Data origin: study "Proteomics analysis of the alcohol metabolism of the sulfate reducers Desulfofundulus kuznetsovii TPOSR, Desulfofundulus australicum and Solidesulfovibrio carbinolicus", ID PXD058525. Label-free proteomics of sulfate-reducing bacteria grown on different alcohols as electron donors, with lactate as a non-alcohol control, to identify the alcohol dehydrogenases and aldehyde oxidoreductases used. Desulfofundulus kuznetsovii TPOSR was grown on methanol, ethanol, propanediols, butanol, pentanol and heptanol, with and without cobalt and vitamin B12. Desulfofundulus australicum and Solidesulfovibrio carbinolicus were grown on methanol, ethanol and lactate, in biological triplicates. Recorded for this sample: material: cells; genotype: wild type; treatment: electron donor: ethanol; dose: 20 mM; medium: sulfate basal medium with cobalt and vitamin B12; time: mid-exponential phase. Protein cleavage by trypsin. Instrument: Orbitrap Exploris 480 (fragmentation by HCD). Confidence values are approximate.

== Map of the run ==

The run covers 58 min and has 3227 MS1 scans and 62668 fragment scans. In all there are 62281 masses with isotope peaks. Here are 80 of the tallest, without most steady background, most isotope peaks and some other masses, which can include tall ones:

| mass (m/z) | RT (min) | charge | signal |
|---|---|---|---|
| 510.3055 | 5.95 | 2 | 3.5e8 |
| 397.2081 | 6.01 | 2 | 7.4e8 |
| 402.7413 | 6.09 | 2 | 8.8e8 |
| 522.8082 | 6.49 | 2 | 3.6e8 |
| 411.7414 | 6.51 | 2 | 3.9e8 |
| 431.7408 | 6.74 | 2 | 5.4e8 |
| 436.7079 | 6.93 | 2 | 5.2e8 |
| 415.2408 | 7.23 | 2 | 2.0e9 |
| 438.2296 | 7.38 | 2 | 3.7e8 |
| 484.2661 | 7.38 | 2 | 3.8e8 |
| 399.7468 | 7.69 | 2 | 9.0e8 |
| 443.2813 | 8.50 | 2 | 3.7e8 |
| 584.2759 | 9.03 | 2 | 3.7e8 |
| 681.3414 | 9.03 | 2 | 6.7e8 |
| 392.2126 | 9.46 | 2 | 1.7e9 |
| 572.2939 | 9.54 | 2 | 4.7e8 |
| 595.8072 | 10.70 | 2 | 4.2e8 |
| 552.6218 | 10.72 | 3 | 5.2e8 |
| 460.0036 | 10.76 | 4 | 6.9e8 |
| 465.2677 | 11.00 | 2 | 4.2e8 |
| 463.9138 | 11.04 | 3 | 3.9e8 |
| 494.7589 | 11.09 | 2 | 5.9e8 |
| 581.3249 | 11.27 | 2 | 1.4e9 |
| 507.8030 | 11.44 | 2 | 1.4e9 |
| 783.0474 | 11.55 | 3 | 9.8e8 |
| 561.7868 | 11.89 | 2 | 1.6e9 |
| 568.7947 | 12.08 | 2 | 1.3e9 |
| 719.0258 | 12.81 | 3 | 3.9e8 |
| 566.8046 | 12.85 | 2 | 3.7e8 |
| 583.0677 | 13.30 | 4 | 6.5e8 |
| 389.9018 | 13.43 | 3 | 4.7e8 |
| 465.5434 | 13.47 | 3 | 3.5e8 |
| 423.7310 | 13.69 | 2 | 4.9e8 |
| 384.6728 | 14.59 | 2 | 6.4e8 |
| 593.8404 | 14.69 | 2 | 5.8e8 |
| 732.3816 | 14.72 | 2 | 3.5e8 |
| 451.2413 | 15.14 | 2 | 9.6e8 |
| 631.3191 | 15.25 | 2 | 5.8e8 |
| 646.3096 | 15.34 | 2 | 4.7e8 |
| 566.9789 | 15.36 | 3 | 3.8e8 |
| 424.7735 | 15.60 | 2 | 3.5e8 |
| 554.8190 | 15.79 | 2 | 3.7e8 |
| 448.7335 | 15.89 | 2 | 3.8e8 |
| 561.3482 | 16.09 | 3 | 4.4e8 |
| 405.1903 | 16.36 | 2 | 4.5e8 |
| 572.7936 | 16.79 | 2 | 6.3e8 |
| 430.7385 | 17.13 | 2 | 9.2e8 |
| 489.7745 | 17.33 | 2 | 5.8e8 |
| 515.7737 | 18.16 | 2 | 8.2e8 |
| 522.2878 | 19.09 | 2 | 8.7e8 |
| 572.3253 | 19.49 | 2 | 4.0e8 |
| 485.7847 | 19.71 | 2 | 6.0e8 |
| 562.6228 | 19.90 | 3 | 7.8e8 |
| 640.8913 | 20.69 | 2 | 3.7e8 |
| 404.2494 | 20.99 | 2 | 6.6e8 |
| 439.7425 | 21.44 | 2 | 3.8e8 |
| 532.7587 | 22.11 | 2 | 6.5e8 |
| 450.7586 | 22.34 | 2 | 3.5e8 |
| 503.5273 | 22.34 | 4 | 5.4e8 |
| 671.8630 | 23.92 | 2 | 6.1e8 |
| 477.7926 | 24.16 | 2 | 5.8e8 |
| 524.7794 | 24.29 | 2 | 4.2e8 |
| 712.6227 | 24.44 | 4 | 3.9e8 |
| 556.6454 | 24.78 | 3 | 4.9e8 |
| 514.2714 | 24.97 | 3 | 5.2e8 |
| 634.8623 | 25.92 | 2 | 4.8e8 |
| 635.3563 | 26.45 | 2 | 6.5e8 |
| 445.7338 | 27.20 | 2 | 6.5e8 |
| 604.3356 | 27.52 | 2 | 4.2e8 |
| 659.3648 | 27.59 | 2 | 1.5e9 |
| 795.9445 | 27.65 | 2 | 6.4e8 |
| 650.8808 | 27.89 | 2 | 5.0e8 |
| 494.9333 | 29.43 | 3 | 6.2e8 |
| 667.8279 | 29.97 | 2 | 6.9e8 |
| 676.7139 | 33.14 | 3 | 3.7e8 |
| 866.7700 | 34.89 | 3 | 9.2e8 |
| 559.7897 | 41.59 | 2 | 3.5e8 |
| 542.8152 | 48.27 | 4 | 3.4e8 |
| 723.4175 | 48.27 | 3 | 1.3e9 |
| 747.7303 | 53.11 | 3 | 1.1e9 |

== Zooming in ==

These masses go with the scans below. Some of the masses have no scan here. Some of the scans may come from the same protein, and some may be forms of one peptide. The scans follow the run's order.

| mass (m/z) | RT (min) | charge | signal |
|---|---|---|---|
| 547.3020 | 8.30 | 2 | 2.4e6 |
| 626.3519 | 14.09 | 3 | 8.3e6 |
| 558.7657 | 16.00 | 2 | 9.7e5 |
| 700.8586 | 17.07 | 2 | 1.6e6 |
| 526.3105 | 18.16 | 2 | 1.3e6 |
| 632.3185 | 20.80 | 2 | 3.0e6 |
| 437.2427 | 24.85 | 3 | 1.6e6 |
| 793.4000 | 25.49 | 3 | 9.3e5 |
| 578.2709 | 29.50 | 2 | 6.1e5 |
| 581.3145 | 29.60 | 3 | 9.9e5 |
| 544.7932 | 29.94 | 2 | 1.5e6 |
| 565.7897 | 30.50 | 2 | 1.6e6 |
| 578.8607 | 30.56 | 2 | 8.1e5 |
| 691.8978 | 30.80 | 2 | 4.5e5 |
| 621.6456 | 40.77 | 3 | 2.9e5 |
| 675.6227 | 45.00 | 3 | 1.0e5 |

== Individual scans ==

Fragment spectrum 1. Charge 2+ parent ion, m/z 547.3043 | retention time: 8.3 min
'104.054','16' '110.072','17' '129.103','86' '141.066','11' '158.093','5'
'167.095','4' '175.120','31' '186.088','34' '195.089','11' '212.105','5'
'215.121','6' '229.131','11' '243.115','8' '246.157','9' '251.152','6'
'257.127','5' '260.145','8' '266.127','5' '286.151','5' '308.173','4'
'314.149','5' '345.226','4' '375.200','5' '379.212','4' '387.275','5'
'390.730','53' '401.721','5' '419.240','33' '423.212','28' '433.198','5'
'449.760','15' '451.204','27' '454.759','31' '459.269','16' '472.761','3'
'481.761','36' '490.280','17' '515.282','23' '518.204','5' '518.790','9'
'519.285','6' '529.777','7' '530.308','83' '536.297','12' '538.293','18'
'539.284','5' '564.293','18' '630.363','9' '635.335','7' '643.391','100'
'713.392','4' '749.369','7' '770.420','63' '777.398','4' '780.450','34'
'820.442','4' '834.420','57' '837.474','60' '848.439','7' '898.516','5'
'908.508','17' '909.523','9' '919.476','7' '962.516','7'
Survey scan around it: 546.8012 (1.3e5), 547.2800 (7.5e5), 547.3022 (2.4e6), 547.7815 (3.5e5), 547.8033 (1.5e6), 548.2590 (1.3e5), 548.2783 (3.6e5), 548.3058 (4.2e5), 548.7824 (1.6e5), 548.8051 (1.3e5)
Shortlist:
1. GGAAGHLANVAR	0.90
Source protein: Phosphoenolpyruvate synthase (C3Y92_01910, A0A4P6HTA3, Solidesulfovibrio carbinolicus)
Ion assignments:
ion	m/z
immonium H	110.072
a3	158.093
int. GH-CO	167.095
y1	175.120
b3	186.088
int. GH	195.089
y2-NH3	229.131
y2	246.157
int. HL	251.152
b4	257.127
int. AGH	266.127
a5	286.151
int. GHL	308.173
b5	314.149
y3	345.226
int. AGHL	379.212
y7++	390.730
y8++	419.240
a6	423.212
b6-H2O	433.198
b6	451.204
y9++	454.759
y4	459.269
y10-NH3++	481.761
y10++	490.280
y11++	518.790
y5	530.308
a7	536.297
parent-H2O++	538.293
b7	564.293
b8	635.335
y6	643.391
b9	749.369
y7	780.450
y8-NH3	820.442
y8	837.474
b10	848.439
y9	908.508
b11	919.476
y10-NH3	962.516
Another precursor seems to contribute: MKGM[Oxidation]NELVR/2 at m/z 547.28, with b2 260.145, y3 387.275, y5 630.363, y6 777.398, y7 834.420

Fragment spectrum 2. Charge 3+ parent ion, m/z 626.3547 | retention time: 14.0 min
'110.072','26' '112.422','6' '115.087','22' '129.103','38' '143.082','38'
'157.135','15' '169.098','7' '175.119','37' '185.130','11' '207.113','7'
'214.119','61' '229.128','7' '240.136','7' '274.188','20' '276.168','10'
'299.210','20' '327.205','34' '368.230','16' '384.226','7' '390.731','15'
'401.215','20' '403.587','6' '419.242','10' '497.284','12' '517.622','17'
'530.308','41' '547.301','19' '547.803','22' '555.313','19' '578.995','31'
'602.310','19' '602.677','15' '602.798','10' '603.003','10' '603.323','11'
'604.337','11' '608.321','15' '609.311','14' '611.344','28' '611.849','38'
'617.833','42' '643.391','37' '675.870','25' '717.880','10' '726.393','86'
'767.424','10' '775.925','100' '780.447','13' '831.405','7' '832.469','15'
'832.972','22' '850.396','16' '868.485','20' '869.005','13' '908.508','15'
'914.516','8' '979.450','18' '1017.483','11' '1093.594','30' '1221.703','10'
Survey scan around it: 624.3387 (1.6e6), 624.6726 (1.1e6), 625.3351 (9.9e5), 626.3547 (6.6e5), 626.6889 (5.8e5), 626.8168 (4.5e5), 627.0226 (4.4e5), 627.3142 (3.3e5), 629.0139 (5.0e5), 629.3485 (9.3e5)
Relative to scan 1, this peptide measures about 783.45 Da heavier. Shared peaks include that scan's y1, y5, y6, y7, y7++, y8++ and y9.
Shortlist:
1. AAAIVTEKGGAAGHLANVAR	0.99
Source protein: Phosphoenolpyruvate synthase (C3Y92_01910, A0A4P6HTA3, Solidesulfovibrio carbinolicus)
Ion assignments:
ion	m/z
immonium H	110.072
a2	115.087
b2	143.082
int. AI-CO	157.135
y1	175.119
int. AI	185.130
b3	214.119
y2-NH3	229.128
a4	299.210
b4	327.205
b8-NH3++	384.226
y7++	390.731
y8++	419.242
y5	530.308
y12++	547.301
y12++ 13C	547.803
y17+++	555.313
y18+++	578.995
y19+++	602.677
b14-NH3++	609.311
y13++	611.344
y13++ 13C	611.849
b14++	617.833
y6	643.391
y14++	675.870
y15-NH3++	717.880
y15++	726.393
b8-NH3	767.424
y16++	775.925
y7	780.447
y17++	832.469
y17++ 13C	832.972
y9	908.508
y12	1093.594
y13	1221.703

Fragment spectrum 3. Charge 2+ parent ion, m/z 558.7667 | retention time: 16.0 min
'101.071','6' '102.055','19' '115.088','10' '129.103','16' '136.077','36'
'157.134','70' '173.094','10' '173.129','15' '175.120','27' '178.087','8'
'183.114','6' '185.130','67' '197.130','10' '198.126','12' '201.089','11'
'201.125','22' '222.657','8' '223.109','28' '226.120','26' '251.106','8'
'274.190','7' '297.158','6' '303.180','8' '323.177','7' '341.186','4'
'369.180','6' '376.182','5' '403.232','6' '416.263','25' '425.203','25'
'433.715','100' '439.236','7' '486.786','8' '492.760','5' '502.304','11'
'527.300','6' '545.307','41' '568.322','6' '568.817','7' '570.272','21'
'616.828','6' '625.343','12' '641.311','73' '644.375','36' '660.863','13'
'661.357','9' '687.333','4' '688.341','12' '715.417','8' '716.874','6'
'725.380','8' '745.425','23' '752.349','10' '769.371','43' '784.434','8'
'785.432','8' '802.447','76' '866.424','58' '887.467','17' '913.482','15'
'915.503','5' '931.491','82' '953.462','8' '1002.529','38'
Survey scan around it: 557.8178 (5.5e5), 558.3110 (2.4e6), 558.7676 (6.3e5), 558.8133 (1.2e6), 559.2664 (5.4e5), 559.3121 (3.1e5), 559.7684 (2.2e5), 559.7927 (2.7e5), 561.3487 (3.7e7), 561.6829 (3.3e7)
Shortlist:
1. YSPQAMTYR	0.99
Source protein: Phosphoenolpyruvate synthase (C3Y92_01910, A0A4P6HTA3, Solidesulfovibrio carbinolicus)
Ion assignments:
ion	m/z
immonium Q	101.071
immonium Y	136.077
y1	175.120
a2	223.109
b2	251.106
int. PQA	297.158
y6-H2O++	376.182
y7-NH3++	425.203
y7++	433.715
y3	439.236
y4	570.272
y5	641.311
y6-NH3	752.349
y6	769.371
y7	866.424
y8	953.462
Another precursor seems to contribute: LAEGTVELQR/2 at m/z 558.31, with b2 185.130, y2 303.180, y3 416.263, y4 545.307, y5 644.375, y6 745.425, y7 802.447, y8 931.491, y9 1002.529

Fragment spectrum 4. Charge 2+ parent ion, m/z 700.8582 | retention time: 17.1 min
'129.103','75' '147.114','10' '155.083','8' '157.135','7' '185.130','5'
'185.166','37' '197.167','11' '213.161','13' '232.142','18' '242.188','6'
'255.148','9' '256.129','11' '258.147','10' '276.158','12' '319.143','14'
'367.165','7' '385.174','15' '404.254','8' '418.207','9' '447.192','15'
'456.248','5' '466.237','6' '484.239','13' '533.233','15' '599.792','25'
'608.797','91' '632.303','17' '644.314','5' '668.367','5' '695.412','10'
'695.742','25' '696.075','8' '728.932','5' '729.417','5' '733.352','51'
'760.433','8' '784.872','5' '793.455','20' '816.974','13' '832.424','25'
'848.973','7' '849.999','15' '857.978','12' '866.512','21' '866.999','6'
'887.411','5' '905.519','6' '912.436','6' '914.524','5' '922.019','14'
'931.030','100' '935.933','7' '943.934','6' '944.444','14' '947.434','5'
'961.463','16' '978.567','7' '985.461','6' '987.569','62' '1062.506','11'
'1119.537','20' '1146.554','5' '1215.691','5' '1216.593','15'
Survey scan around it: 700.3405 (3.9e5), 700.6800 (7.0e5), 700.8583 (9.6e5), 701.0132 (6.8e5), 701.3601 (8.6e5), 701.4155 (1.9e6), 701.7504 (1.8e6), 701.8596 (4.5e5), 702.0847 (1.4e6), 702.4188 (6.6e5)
Shortlist:
1. LAPGTEVTVDADGR	0.99
Source protein: Phosphoenolpyruvate synthase (C3Y92_01910, A0A4P6HTA3, Solidesulfovibrio carbinolicus)
Ion assignments:
ion	m/z
a2	157.135
b2	185.130
y2	232.142
int. PGT	256.129
int. PGTE	385.174
y4	418.207
int. PGTEV	484.239
y5	533.233
y12-H2O++	599.792
y12++	608.797
y6	632.303
y13++	644.314
b7	668.367
y7	733.352
y8	832.424
y9-NH3	944.444
y9	961.463
y10	1062.506
y11	1119.537
y12	1216.593

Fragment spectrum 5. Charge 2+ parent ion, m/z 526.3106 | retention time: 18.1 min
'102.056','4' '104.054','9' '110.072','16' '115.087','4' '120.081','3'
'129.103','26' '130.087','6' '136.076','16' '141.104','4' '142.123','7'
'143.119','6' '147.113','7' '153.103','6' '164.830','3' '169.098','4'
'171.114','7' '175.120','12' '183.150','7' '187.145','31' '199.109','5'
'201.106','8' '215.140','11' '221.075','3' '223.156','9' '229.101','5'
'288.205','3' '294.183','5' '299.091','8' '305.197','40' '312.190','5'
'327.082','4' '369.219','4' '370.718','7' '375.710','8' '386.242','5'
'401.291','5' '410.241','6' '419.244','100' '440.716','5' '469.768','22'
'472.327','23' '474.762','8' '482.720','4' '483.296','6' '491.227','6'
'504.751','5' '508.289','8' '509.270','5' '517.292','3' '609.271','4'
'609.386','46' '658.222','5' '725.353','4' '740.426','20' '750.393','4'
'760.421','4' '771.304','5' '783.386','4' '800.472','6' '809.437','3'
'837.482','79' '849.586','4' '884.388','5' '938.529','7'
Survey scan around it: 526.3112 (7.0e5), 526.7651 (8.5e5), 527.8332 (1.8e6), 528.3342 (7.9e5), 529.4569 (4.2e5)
Shortlist:
1. ITPMHAILR	0.99
Source protein: Phosphoenolpyruvate synthase (C3Y92_01910, A0A4P6HTA3, Solidesulfovibrio carbinolicus)
Ion assignments:
ion	m/z
immonium M	104.054
immonium H	110.072
int. TP-CO	171.114
y1	175.120
a2	187.145
int. TP	199.109
int. PM-CO	201.106
b2	215.140
int. PM	229.101
y2	288.205
b3-H2O	294.183
y5++	305.197
b3	312.190
y6++	370.718
y3	401.291
y7++	419.244
y8++	469.768
y4	472.327
y5	609.386
y6	740.426
y7	837.482
y8	938.529

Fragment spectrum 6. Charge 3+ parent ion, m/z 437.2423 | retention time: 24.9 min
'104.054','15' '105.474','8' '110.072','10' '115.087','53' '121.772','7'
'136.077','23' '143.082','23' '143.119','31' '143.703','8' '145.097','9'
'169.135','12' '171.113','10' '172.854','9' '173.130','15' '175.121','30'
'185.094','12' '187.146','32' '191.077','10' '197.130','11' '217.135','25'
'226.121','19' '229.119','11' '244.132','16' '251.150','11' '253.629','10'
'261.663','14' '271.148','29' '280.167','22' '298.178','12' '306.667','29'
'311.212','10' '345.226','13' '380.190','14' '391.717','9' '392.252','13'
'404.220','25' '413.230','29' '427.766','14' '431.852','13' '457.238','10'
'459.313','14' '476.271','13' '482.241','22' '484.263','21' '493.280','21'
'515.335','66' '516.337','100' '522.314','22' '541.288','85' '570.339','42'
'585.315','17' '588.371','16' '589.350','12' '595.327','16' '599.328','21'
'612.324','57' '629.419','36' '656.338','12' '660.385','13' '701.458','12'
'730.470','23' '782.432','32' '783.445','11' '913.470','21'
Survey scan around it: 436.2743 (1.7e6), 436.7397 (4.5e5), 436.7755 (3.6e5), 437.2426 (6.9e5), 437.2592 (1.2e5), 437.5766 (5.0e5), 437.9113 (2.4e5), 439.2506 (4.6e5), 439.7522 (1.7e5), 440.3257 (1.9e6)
Shortlist:
1. VPSIMGLAGATHR	0.99
Source protein: Phosphoenolpyruvate synthase (C3Y92_01910, A0A4P6HTA3, Solidesulfovibrio carbinolicus)
Ion assignments:
ion	m/z
immonium M	104.054
immonium H	110.072
a2	169.135
y1	175.121
b2	197.130
y5++	271.148
int. PSI-H2O	280.167
int. PSI	298.178
y6++	306.667
y8++	391.717
y12+++	404.220
y3	413.230
y9++	457.238
y4	484.263
y5	541.288
b6	585.315
int. PSIMGL	599.328
y6	612.324
y8	782.432
y9	913.470

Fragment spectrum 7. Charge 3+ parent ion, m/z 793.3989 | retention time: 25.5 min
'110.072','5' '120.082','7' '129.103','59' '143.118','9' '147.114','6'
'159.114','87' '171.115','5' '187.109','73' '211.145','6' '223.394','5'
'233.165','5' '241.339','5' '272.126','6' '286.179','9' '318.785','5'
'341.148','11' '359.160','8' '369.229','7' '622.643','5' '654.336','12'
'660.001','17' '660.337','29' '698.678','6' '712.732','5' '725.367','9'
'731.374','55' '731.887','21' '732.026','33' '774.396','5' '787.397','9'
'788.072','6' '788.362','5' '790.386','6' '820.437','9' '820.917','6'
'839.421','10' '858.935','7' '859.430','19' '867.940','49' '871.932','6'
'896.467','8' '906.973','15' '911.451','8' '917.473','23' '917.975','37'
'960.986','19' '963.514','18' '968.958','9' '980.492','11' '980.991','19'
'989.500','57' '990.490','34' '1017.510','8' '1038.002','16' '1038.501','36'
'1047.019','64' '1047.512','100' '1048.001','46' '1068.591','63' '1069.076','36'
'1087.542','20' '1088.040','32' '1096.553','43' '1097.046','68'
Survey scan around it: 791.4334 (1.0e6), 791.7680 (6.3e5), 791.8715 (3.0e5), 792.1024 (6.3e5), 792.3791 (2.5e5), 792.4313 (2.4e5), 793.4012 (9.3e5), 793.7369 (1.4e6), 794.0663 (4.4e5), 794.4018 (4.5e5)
Shortlist:
1. SVVDGSVGTDEFVFERERPPR	0.90
Source protein: Phosphoenolpyruvate synthase (C3Y92_01910, A0A4P6HTA3, Solidesulfovibrio carbinolicus)
Ion assignments:
ion	m/z
immonium F	120.082
a2	159.114
b2	187.109
int. VDG	272.126
b3	286.179
int. VDGS	359.160
y3	369.229
parent-H2O+++	787.397
y13++	839.421
y14-H2O++	858.935
y14-NH3++	859.430
y14++	867.940
y15++	917.473
y15++ 13C	917.975
y16++	960.986
y17-H2O++	980.492
y17-NH3++	980.991
y17++	989.500
y18-H2O++	1038.002
y18-NH3++	1038.501
y18++	1047.019
y18++ 13C	1047.512
y8-H2O	1068.591
y19-H2O++	1087.542
y19-NH3++	1088.040
y19++	1096.553
y19++ 13C	1097.046

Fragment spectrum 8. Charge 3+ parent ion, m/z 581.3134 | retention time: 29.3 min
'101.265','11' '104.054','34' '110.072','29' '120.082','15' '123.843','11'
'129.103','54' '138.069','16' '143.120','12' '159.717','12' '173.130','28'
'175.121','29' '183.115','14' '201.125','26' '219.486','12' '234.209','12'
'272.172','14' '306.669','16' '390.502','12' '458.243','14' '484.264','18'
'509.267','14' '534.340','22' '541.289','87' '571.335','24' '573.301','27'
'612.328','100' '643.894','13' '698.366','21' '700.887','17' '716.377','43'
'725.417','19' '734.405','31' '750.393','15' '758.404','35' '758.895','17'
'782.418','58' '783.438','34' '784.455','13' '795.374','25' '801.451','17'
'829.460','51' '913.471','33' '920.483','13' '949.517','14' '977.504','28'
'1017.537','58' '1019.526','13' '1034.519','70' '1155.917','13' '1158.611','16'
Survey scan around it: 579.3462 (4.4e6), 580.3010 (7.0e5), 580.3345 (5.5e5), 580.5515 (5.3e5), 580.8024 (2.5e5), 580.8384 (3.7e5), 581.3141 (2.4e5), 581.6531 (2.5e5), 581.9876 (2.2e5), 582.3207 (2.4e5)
Compared with scan 6, this peptide measures about 432.21 Da heavier. Shared peaks include scan 6's y1, y4, y5, y6, y6++, y8 and y9. Moved by the same mass: that scan's b6 to 1017.537 (b9 here).
Shortlist:
1. EFRVPSIMGLAGATHR	0.99
Source protein: Phosphoenolpyruvate synthase (C3Y92_01910, A0A4P6HTA3, Solidesulfovibrio carbinolicus)
Ion assignments:
ion	m/z
immonium M	104.054
immonium H	110.072
immonium F	120.082
int. SI-CO	173.130
y1	175.121
int. SI-H2O	183.115
int. SI	201.125
y6++	306.669
y4	484.264
b9++	509.267
y5	541.289
y6	612.328
b6-H2O	698.366
b6	716.377
y7	725.417
y8	782.418
b7	829.460
y9	913.471
b9	1017.537

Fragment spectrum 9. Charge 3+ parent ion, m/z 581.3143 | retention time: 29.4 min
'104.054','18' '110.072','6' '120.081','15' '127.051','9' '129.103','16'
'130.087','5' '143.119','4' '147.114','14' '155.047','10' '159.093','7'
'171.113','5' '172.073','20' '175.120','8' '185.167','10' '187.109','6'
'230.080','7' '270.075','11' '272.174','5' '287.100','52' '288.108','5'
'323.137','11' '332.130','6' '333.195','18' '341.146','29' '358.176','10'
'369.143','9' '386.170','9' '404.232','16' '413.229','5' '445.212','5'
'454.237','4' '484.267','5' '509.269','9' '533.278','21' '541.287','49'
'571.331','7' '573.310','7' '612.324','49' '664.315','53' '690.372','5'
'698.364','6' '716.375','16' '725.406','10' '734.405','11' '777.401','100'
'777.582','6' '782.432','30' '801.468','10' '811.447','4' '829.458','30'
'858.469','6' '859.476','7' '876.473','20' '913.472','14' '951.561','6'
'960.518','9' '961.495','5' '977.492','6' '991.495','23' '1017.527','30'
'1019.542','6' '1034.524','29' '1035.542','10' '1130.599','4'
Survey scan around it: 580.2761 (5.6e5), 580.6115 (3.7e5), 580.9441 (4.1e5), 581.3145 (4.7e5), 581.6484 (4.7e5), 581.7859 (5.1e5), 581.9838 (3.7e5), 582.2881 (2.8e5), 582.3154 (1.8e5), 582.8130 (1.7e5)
Same precursor as scan 8 and at about the same time. Recurring here: scan 8's b9++, y1, y4, y5, y6, y7, y8 and y9.
Shortlist:
1. EFRVPSIMGLAGATHR	0.99
Source protein: Phosphoenolpyruvate synthase (C3Y92_01910, A0A4P6HTA3, Solidesulfovibrio carbinolicus)
Ion assignments:
ion	m/z
immonium M	104.054
immonium H	110.072
immonium F	120.081
y1	175.120
y3	413.229
y4	484.267
b9++	509.269
y5	541.287
y6	612.324
b6-H2O	698.364
b6	716.375
y7	725.406
y8	782.432
a7	801.468
b7-H2O	811.447
b7	829.458
y9	913.472
b8	960.518
b9	1017.527
b10	1130.599

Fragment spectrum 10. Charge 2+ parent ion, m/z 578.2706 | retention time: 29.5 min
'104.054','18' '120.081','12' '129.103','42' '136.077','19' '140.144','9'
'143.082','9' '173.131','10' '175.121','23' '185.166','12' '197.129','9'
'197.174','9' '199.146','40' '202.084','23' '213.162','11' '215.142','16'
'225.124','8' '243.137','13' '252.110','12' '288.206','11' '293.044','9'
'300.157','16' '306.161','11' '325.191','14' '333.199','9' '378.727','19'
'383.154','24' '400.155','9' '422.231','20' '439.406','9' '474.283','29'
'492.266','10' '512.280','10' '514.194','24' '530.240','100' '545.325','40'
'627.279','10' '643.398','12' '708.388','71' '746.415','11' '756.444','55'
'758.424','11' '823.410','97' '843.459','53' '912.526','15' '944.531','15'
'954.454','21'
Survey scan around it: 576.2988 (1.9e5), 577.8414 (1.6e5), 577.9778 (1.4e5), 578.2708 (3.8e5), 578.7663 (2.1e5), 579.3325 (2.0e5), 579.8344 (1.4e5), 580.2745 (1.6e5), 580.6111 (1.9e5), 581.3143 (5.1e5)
Shortlist:
1. GGSMDYAWLR	0.99
Source protein: Glycosyltransferase 2-like domain-containing protein (C3Y92_00435, A0A4V0YRD2, Solidesulfovibrio carbinolicus)
Ion assignments:
ion	m/z
immonium M	104.054
immonium Y	136.077
y1	175.121
b3	202.084
y2	288.206
y3	474.283
y4	545.325
y5	708.388
y6	823.410
y7	954.454

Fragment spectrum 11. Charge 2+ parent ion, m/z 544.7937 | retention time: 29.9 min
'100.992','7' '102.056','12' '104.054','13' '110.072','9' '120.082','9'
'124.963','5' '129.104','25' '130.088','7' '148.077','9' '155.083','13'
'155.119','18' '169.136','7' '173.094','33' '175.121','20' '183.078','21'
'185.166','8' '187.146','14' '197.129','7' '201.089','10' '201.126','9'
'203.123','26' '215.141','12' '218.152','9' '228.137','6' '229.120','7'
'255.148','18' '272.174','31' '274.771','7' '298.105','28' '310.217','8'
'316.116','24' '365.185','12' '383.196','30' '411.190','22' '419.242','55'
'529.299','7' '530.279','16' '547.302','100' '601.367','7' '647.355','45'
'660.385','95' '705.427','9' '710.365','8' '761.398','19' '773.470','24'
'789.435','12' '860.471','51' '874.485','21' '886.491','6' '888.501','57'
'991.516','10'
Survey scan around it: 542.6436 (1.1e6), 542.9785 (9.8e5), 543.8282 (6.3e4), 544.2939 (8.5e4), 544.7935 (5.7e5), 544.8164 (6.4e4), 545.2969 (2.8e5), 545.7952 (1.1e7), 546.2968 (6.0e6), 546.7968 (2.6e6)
Shortlist:
1. EADLLQFPR	0.99
Source protein: Phosphoenolpyruvate synthase (C3Y92_01910, A0A4P6HTA3, Solidesulfovibrio carbinolicus)
Ion assignments:
ion	m/z
a1	102.056
immonium F	120.082
a2	173.094
y1	175.121
b2-H2O	183.078
b2	201.089
int. DL-CO	201.126
int. DL	229.120
y2-NH3	255.148
y2	272.174
b3-H2O	298.105
b3	316.116
b4-H2O	411.190
y3	419.242
y4-NH3	530.279
y4	547.302
y5	660.385
y6	773.470
y7	888.501

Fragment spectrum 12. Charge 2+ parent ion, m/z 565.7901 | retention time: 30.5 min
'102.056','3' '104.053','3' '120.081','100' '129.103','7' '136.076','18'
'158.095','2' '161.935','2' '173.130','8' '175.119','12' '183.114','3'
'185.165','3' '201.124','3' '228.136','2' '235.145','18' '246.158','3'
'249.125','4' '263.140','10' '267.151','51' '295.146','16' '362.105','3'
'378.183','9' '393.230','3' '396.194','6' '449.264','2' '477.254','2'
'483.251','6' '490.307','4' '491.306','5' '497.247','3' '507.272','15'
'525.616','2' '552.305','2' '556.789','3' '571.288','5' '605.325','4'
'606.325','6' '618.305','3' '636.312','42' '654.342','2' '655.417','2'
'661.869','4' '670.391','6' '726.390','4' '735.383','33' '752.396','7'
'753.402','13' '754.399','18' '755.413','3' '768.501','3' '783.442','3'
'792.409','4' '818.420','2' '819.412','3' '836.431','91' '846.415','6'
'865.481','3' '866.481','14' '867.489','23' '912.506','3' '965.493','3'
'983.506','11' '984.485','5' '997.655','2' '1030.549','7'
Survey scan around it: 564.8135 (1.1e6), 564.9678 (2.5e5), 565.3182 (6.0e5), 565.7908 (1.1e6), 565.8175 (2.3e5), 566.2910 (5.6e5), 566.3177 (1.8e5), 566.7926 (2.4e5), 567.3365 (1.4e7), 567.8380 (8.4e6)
Shortlist:
1. FFTVENFAR	0.99
Source protein: Glycosyltransferase 2-like domain-containing protein (C3Y92_00435, A0A4V0YRD2, Solidesulfovibrio carbinolicus)
Ion assignments:
ion	m/z
immonium E	102.056
immonium F	120.081
y1-NH3	158.095
int. TV-CO	173.130
y1	175.119
int. TV-H2O	183.114
int. TV	201.124
y2	246.158
int. FT	249.125
a2	267.151
b2	295.146
b3-H2O	378.183
y3	393.230
b3	396.194
b4-H2O	477.254
y8-H2O++	483.251
y4	507.272
parent-H2O++	556.789
y5-H2O	618.305
y5	636.312
y6	735.383
y7-H2O	818.420
y7-NH3	819.412
y7	836.431
y8-H2O	965.493
y8	983.506

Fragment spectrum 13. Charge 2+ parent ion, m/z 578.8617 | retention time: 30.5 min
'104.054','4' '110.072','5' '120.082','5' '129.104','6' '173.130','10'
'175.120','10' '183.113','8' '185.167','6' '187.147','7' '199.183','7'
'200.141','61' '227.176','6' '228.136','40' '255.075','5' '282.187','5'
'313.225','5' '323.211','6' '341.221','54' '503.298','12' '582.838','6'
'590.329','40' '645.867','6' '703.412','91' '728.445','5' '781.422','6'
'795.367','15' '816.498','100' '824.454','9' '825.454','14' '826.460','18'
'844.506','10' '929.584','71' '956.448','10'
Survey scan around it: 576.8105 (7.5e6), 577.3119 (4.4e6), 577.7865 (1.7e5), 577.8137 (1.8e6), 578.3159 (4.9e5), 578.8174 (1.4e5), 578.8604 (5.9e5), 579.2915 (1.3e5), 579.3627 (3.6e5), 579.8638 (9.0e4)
Shortlist:
1. NLLILSSQIR	0.99
Source protein: Phosphoenolpyruvate synthase (C3Y92_01910, A0A4P6HTA3, Solidesulfovibrio carbinolicus)
Ion assignments:
ion	m/z
y1	175.120
int. LL-CO	199.183
a2	200.141
int. LL	227.176
b2	228.136
a3	313.225
b3-H2O	323.211
b3	341.221
y4	503.298
y5	590.329
y6	703.412
y7	816.498
y8	929.584

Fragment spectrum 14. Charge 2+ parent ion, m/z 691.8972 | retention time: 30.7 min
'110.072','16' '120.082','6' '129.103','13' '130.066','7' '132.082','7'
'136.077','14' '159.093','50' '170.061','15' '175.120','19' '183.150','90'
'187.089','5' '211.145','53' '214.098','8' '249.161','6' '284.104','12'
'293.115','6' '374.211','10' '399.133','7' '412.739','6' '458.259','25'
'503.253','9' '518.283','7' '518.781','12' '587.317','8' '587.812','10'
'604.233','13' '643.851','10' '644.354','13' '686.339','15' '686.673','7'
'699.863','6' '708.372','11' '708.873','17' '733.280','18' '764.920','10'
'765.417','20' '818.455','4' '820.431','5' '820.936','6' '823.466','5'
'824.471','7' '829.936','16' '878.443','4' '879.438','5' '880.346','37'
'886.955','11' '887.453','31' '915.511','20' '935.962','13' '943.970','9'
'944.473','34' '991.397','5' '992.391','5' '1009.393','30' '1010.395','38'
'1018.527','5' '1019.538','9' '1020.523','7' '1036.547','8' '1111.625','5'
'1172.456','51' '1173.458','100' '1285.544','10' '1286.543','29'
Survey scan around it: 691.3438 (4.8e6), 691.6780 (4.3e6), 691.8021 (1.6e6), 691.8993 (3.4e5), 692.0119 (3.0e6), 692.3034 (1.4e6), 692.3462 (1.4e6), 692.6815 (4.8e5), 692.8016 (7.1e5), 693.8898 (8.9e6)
Shortlist:
1. TGLPVPPGFAVTAR	0.60
Source protein: Phosphoenolpyruvate synthase (C3Y92_01910, A0A4P6HTA3, Solidesulfovibrio carbinolicus), if the peptide is right
Ion assignments:
ion	m/z
immonium F	120.082
y1	175.120
y9++	458.259
y8	818.455
y9	915.511
y11	1111.625

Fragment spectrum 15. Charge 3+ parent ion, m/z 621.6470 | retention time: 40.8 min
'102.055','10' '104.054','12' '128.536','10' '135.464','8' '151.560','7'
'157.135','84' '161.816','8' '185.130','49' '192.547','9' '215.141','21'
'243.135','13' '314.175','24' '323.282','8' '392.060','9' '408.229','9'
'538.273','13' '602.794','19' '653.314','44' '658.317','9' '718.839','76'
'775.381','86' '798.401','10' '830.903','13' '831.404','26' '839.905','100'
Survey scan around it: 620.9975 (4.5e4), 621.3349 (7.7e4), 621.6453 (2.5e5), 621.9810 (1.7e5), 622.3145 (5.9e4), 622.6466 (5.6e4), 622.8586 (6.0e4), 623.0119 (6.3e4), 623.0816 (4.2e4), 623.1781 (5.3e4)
Shortlist:
1. ALELMTEMEEALNGRR	0.90
Source protein: Phosphoenolpyruvate synthase (C3Y92_01910, A0A4P6HTA3, Solidesulfovibrio carbinolicus)
Ion assignments:
ion	m/z
immonium E	102.055
immonium M	104.054
a2	157.135
b2	185.130
y4-NH3++	243.135
b3	314.175
y7++	408.229
y9++	538.273
y10++	602.794
y11++	653.314
y12++	718.839
y13++	775.381
y14-H2O++	830.903
y14++	839.905

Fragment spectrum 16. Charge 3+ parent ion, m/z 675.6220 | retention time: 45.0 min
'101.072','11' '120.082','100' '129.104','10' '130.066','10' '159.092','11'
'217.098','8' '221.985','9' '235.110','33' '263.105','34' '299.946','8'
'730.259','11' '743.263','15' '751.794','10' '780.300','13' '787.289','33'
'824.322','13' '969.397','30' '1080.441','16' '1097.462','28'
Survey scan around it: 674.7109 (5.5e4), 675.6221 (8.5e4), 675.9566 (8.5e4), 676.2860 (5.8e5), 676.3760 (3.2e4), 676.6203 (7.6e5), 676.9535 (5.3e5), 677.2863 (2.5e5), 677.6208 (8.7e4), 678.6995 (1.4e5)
Shortlist: unknown

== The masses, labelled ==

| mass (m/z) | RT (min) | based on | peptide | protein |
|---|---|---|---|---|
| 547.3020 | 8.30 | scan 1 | GGAAGHLANVAR | Phosphoenolpyruvate synthase (A0A4P6HTA3) |
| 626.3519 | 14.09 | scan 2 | AAAIVTEKGGAAGHLANVAR | Phosphoenolpyruvate synthase (A0A4P6HTA3) |
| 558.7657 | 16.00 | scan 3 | YSPQAMTYR | Phosphoenolpyruvate synthase (A0A4P6HTA3) |
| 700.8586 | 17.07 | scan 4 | LAPGTEVTVDADGR | Phosphoenolpyruvate synthase (A0A4P6HTA3) |
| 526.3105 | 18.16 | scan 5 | ITPMHAILR | Phosphoenolpyruvate synthase (A0A4P6HTA3) |
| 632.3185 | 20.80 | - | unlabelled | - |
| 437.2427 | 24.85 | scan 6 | VPSIMGLAGATHR | Phosphoenolpyruvate synthase (A0A4P6HTA3) |
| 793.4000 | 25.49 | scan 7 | SVVDGSVGTDEFVFERERPPR | Phosphoenolpyruvate synthase (A0A4P6HTA3) |
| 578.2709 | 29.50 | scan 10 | GGSMDYAWLR | Glycosyltransferase 2-like domain-containing protein (A0A4V0YRD2) |
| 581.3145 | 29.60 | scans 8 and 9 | EFRVPSIMGLAGATHR | Phosphoenolpyruvate synthase (A0A4P6HTA3) |
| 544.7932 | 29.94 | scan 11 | EADLLQFPR | Phosphoenolpyruvate synthase (A0A4P6HTA3) |
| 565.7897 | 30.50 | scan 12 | FFTVENFAR | Glycosyltransferase 2-like domain-containing protein (A0A4V0YRD2) |
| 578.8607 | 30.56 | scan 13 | NLLILSSQIR | Phosphoenolpyruvate synthase (A0A4P6HTA3) |
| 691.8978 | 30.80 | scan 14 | TGLPVPPGFAVTAR (uncertain) | Phosphoenolpyruvate synthase (A0A4P6HTA3), if the peptide is right |
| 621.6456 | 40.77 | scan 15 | ALELMTEMEEALNGRR | Phosphoenolpyruvate synthase (A0A4P6HTA3) |
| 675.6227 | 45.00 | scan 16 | unlabelled | - |

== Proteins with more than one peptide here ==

- Scans 1, 2, 3, 4, 5, 6, 7, 8, 9, 11, 13 and 15: 11 peptides of Phosphoenolpyruvate synthase (C3Y92_01910, A0A4P6HTA3, Solidesulfovibrio carbinolicus). These scans cover residues 50-65, 199-208, 284-292, 344-364, 484-492, 512-561 and 586-594 of its 885 residues. Scan 14 may belong here too.
- Scans 10 and 12: 2 peptides of Glycosyltransferase 2-like domain-containing protein (C3Y92_00435, A0A4V0YRD2, Solidesulfovibrio carbinolicus). These scans cover residues 20-28 and 521-530 of its 540 residues.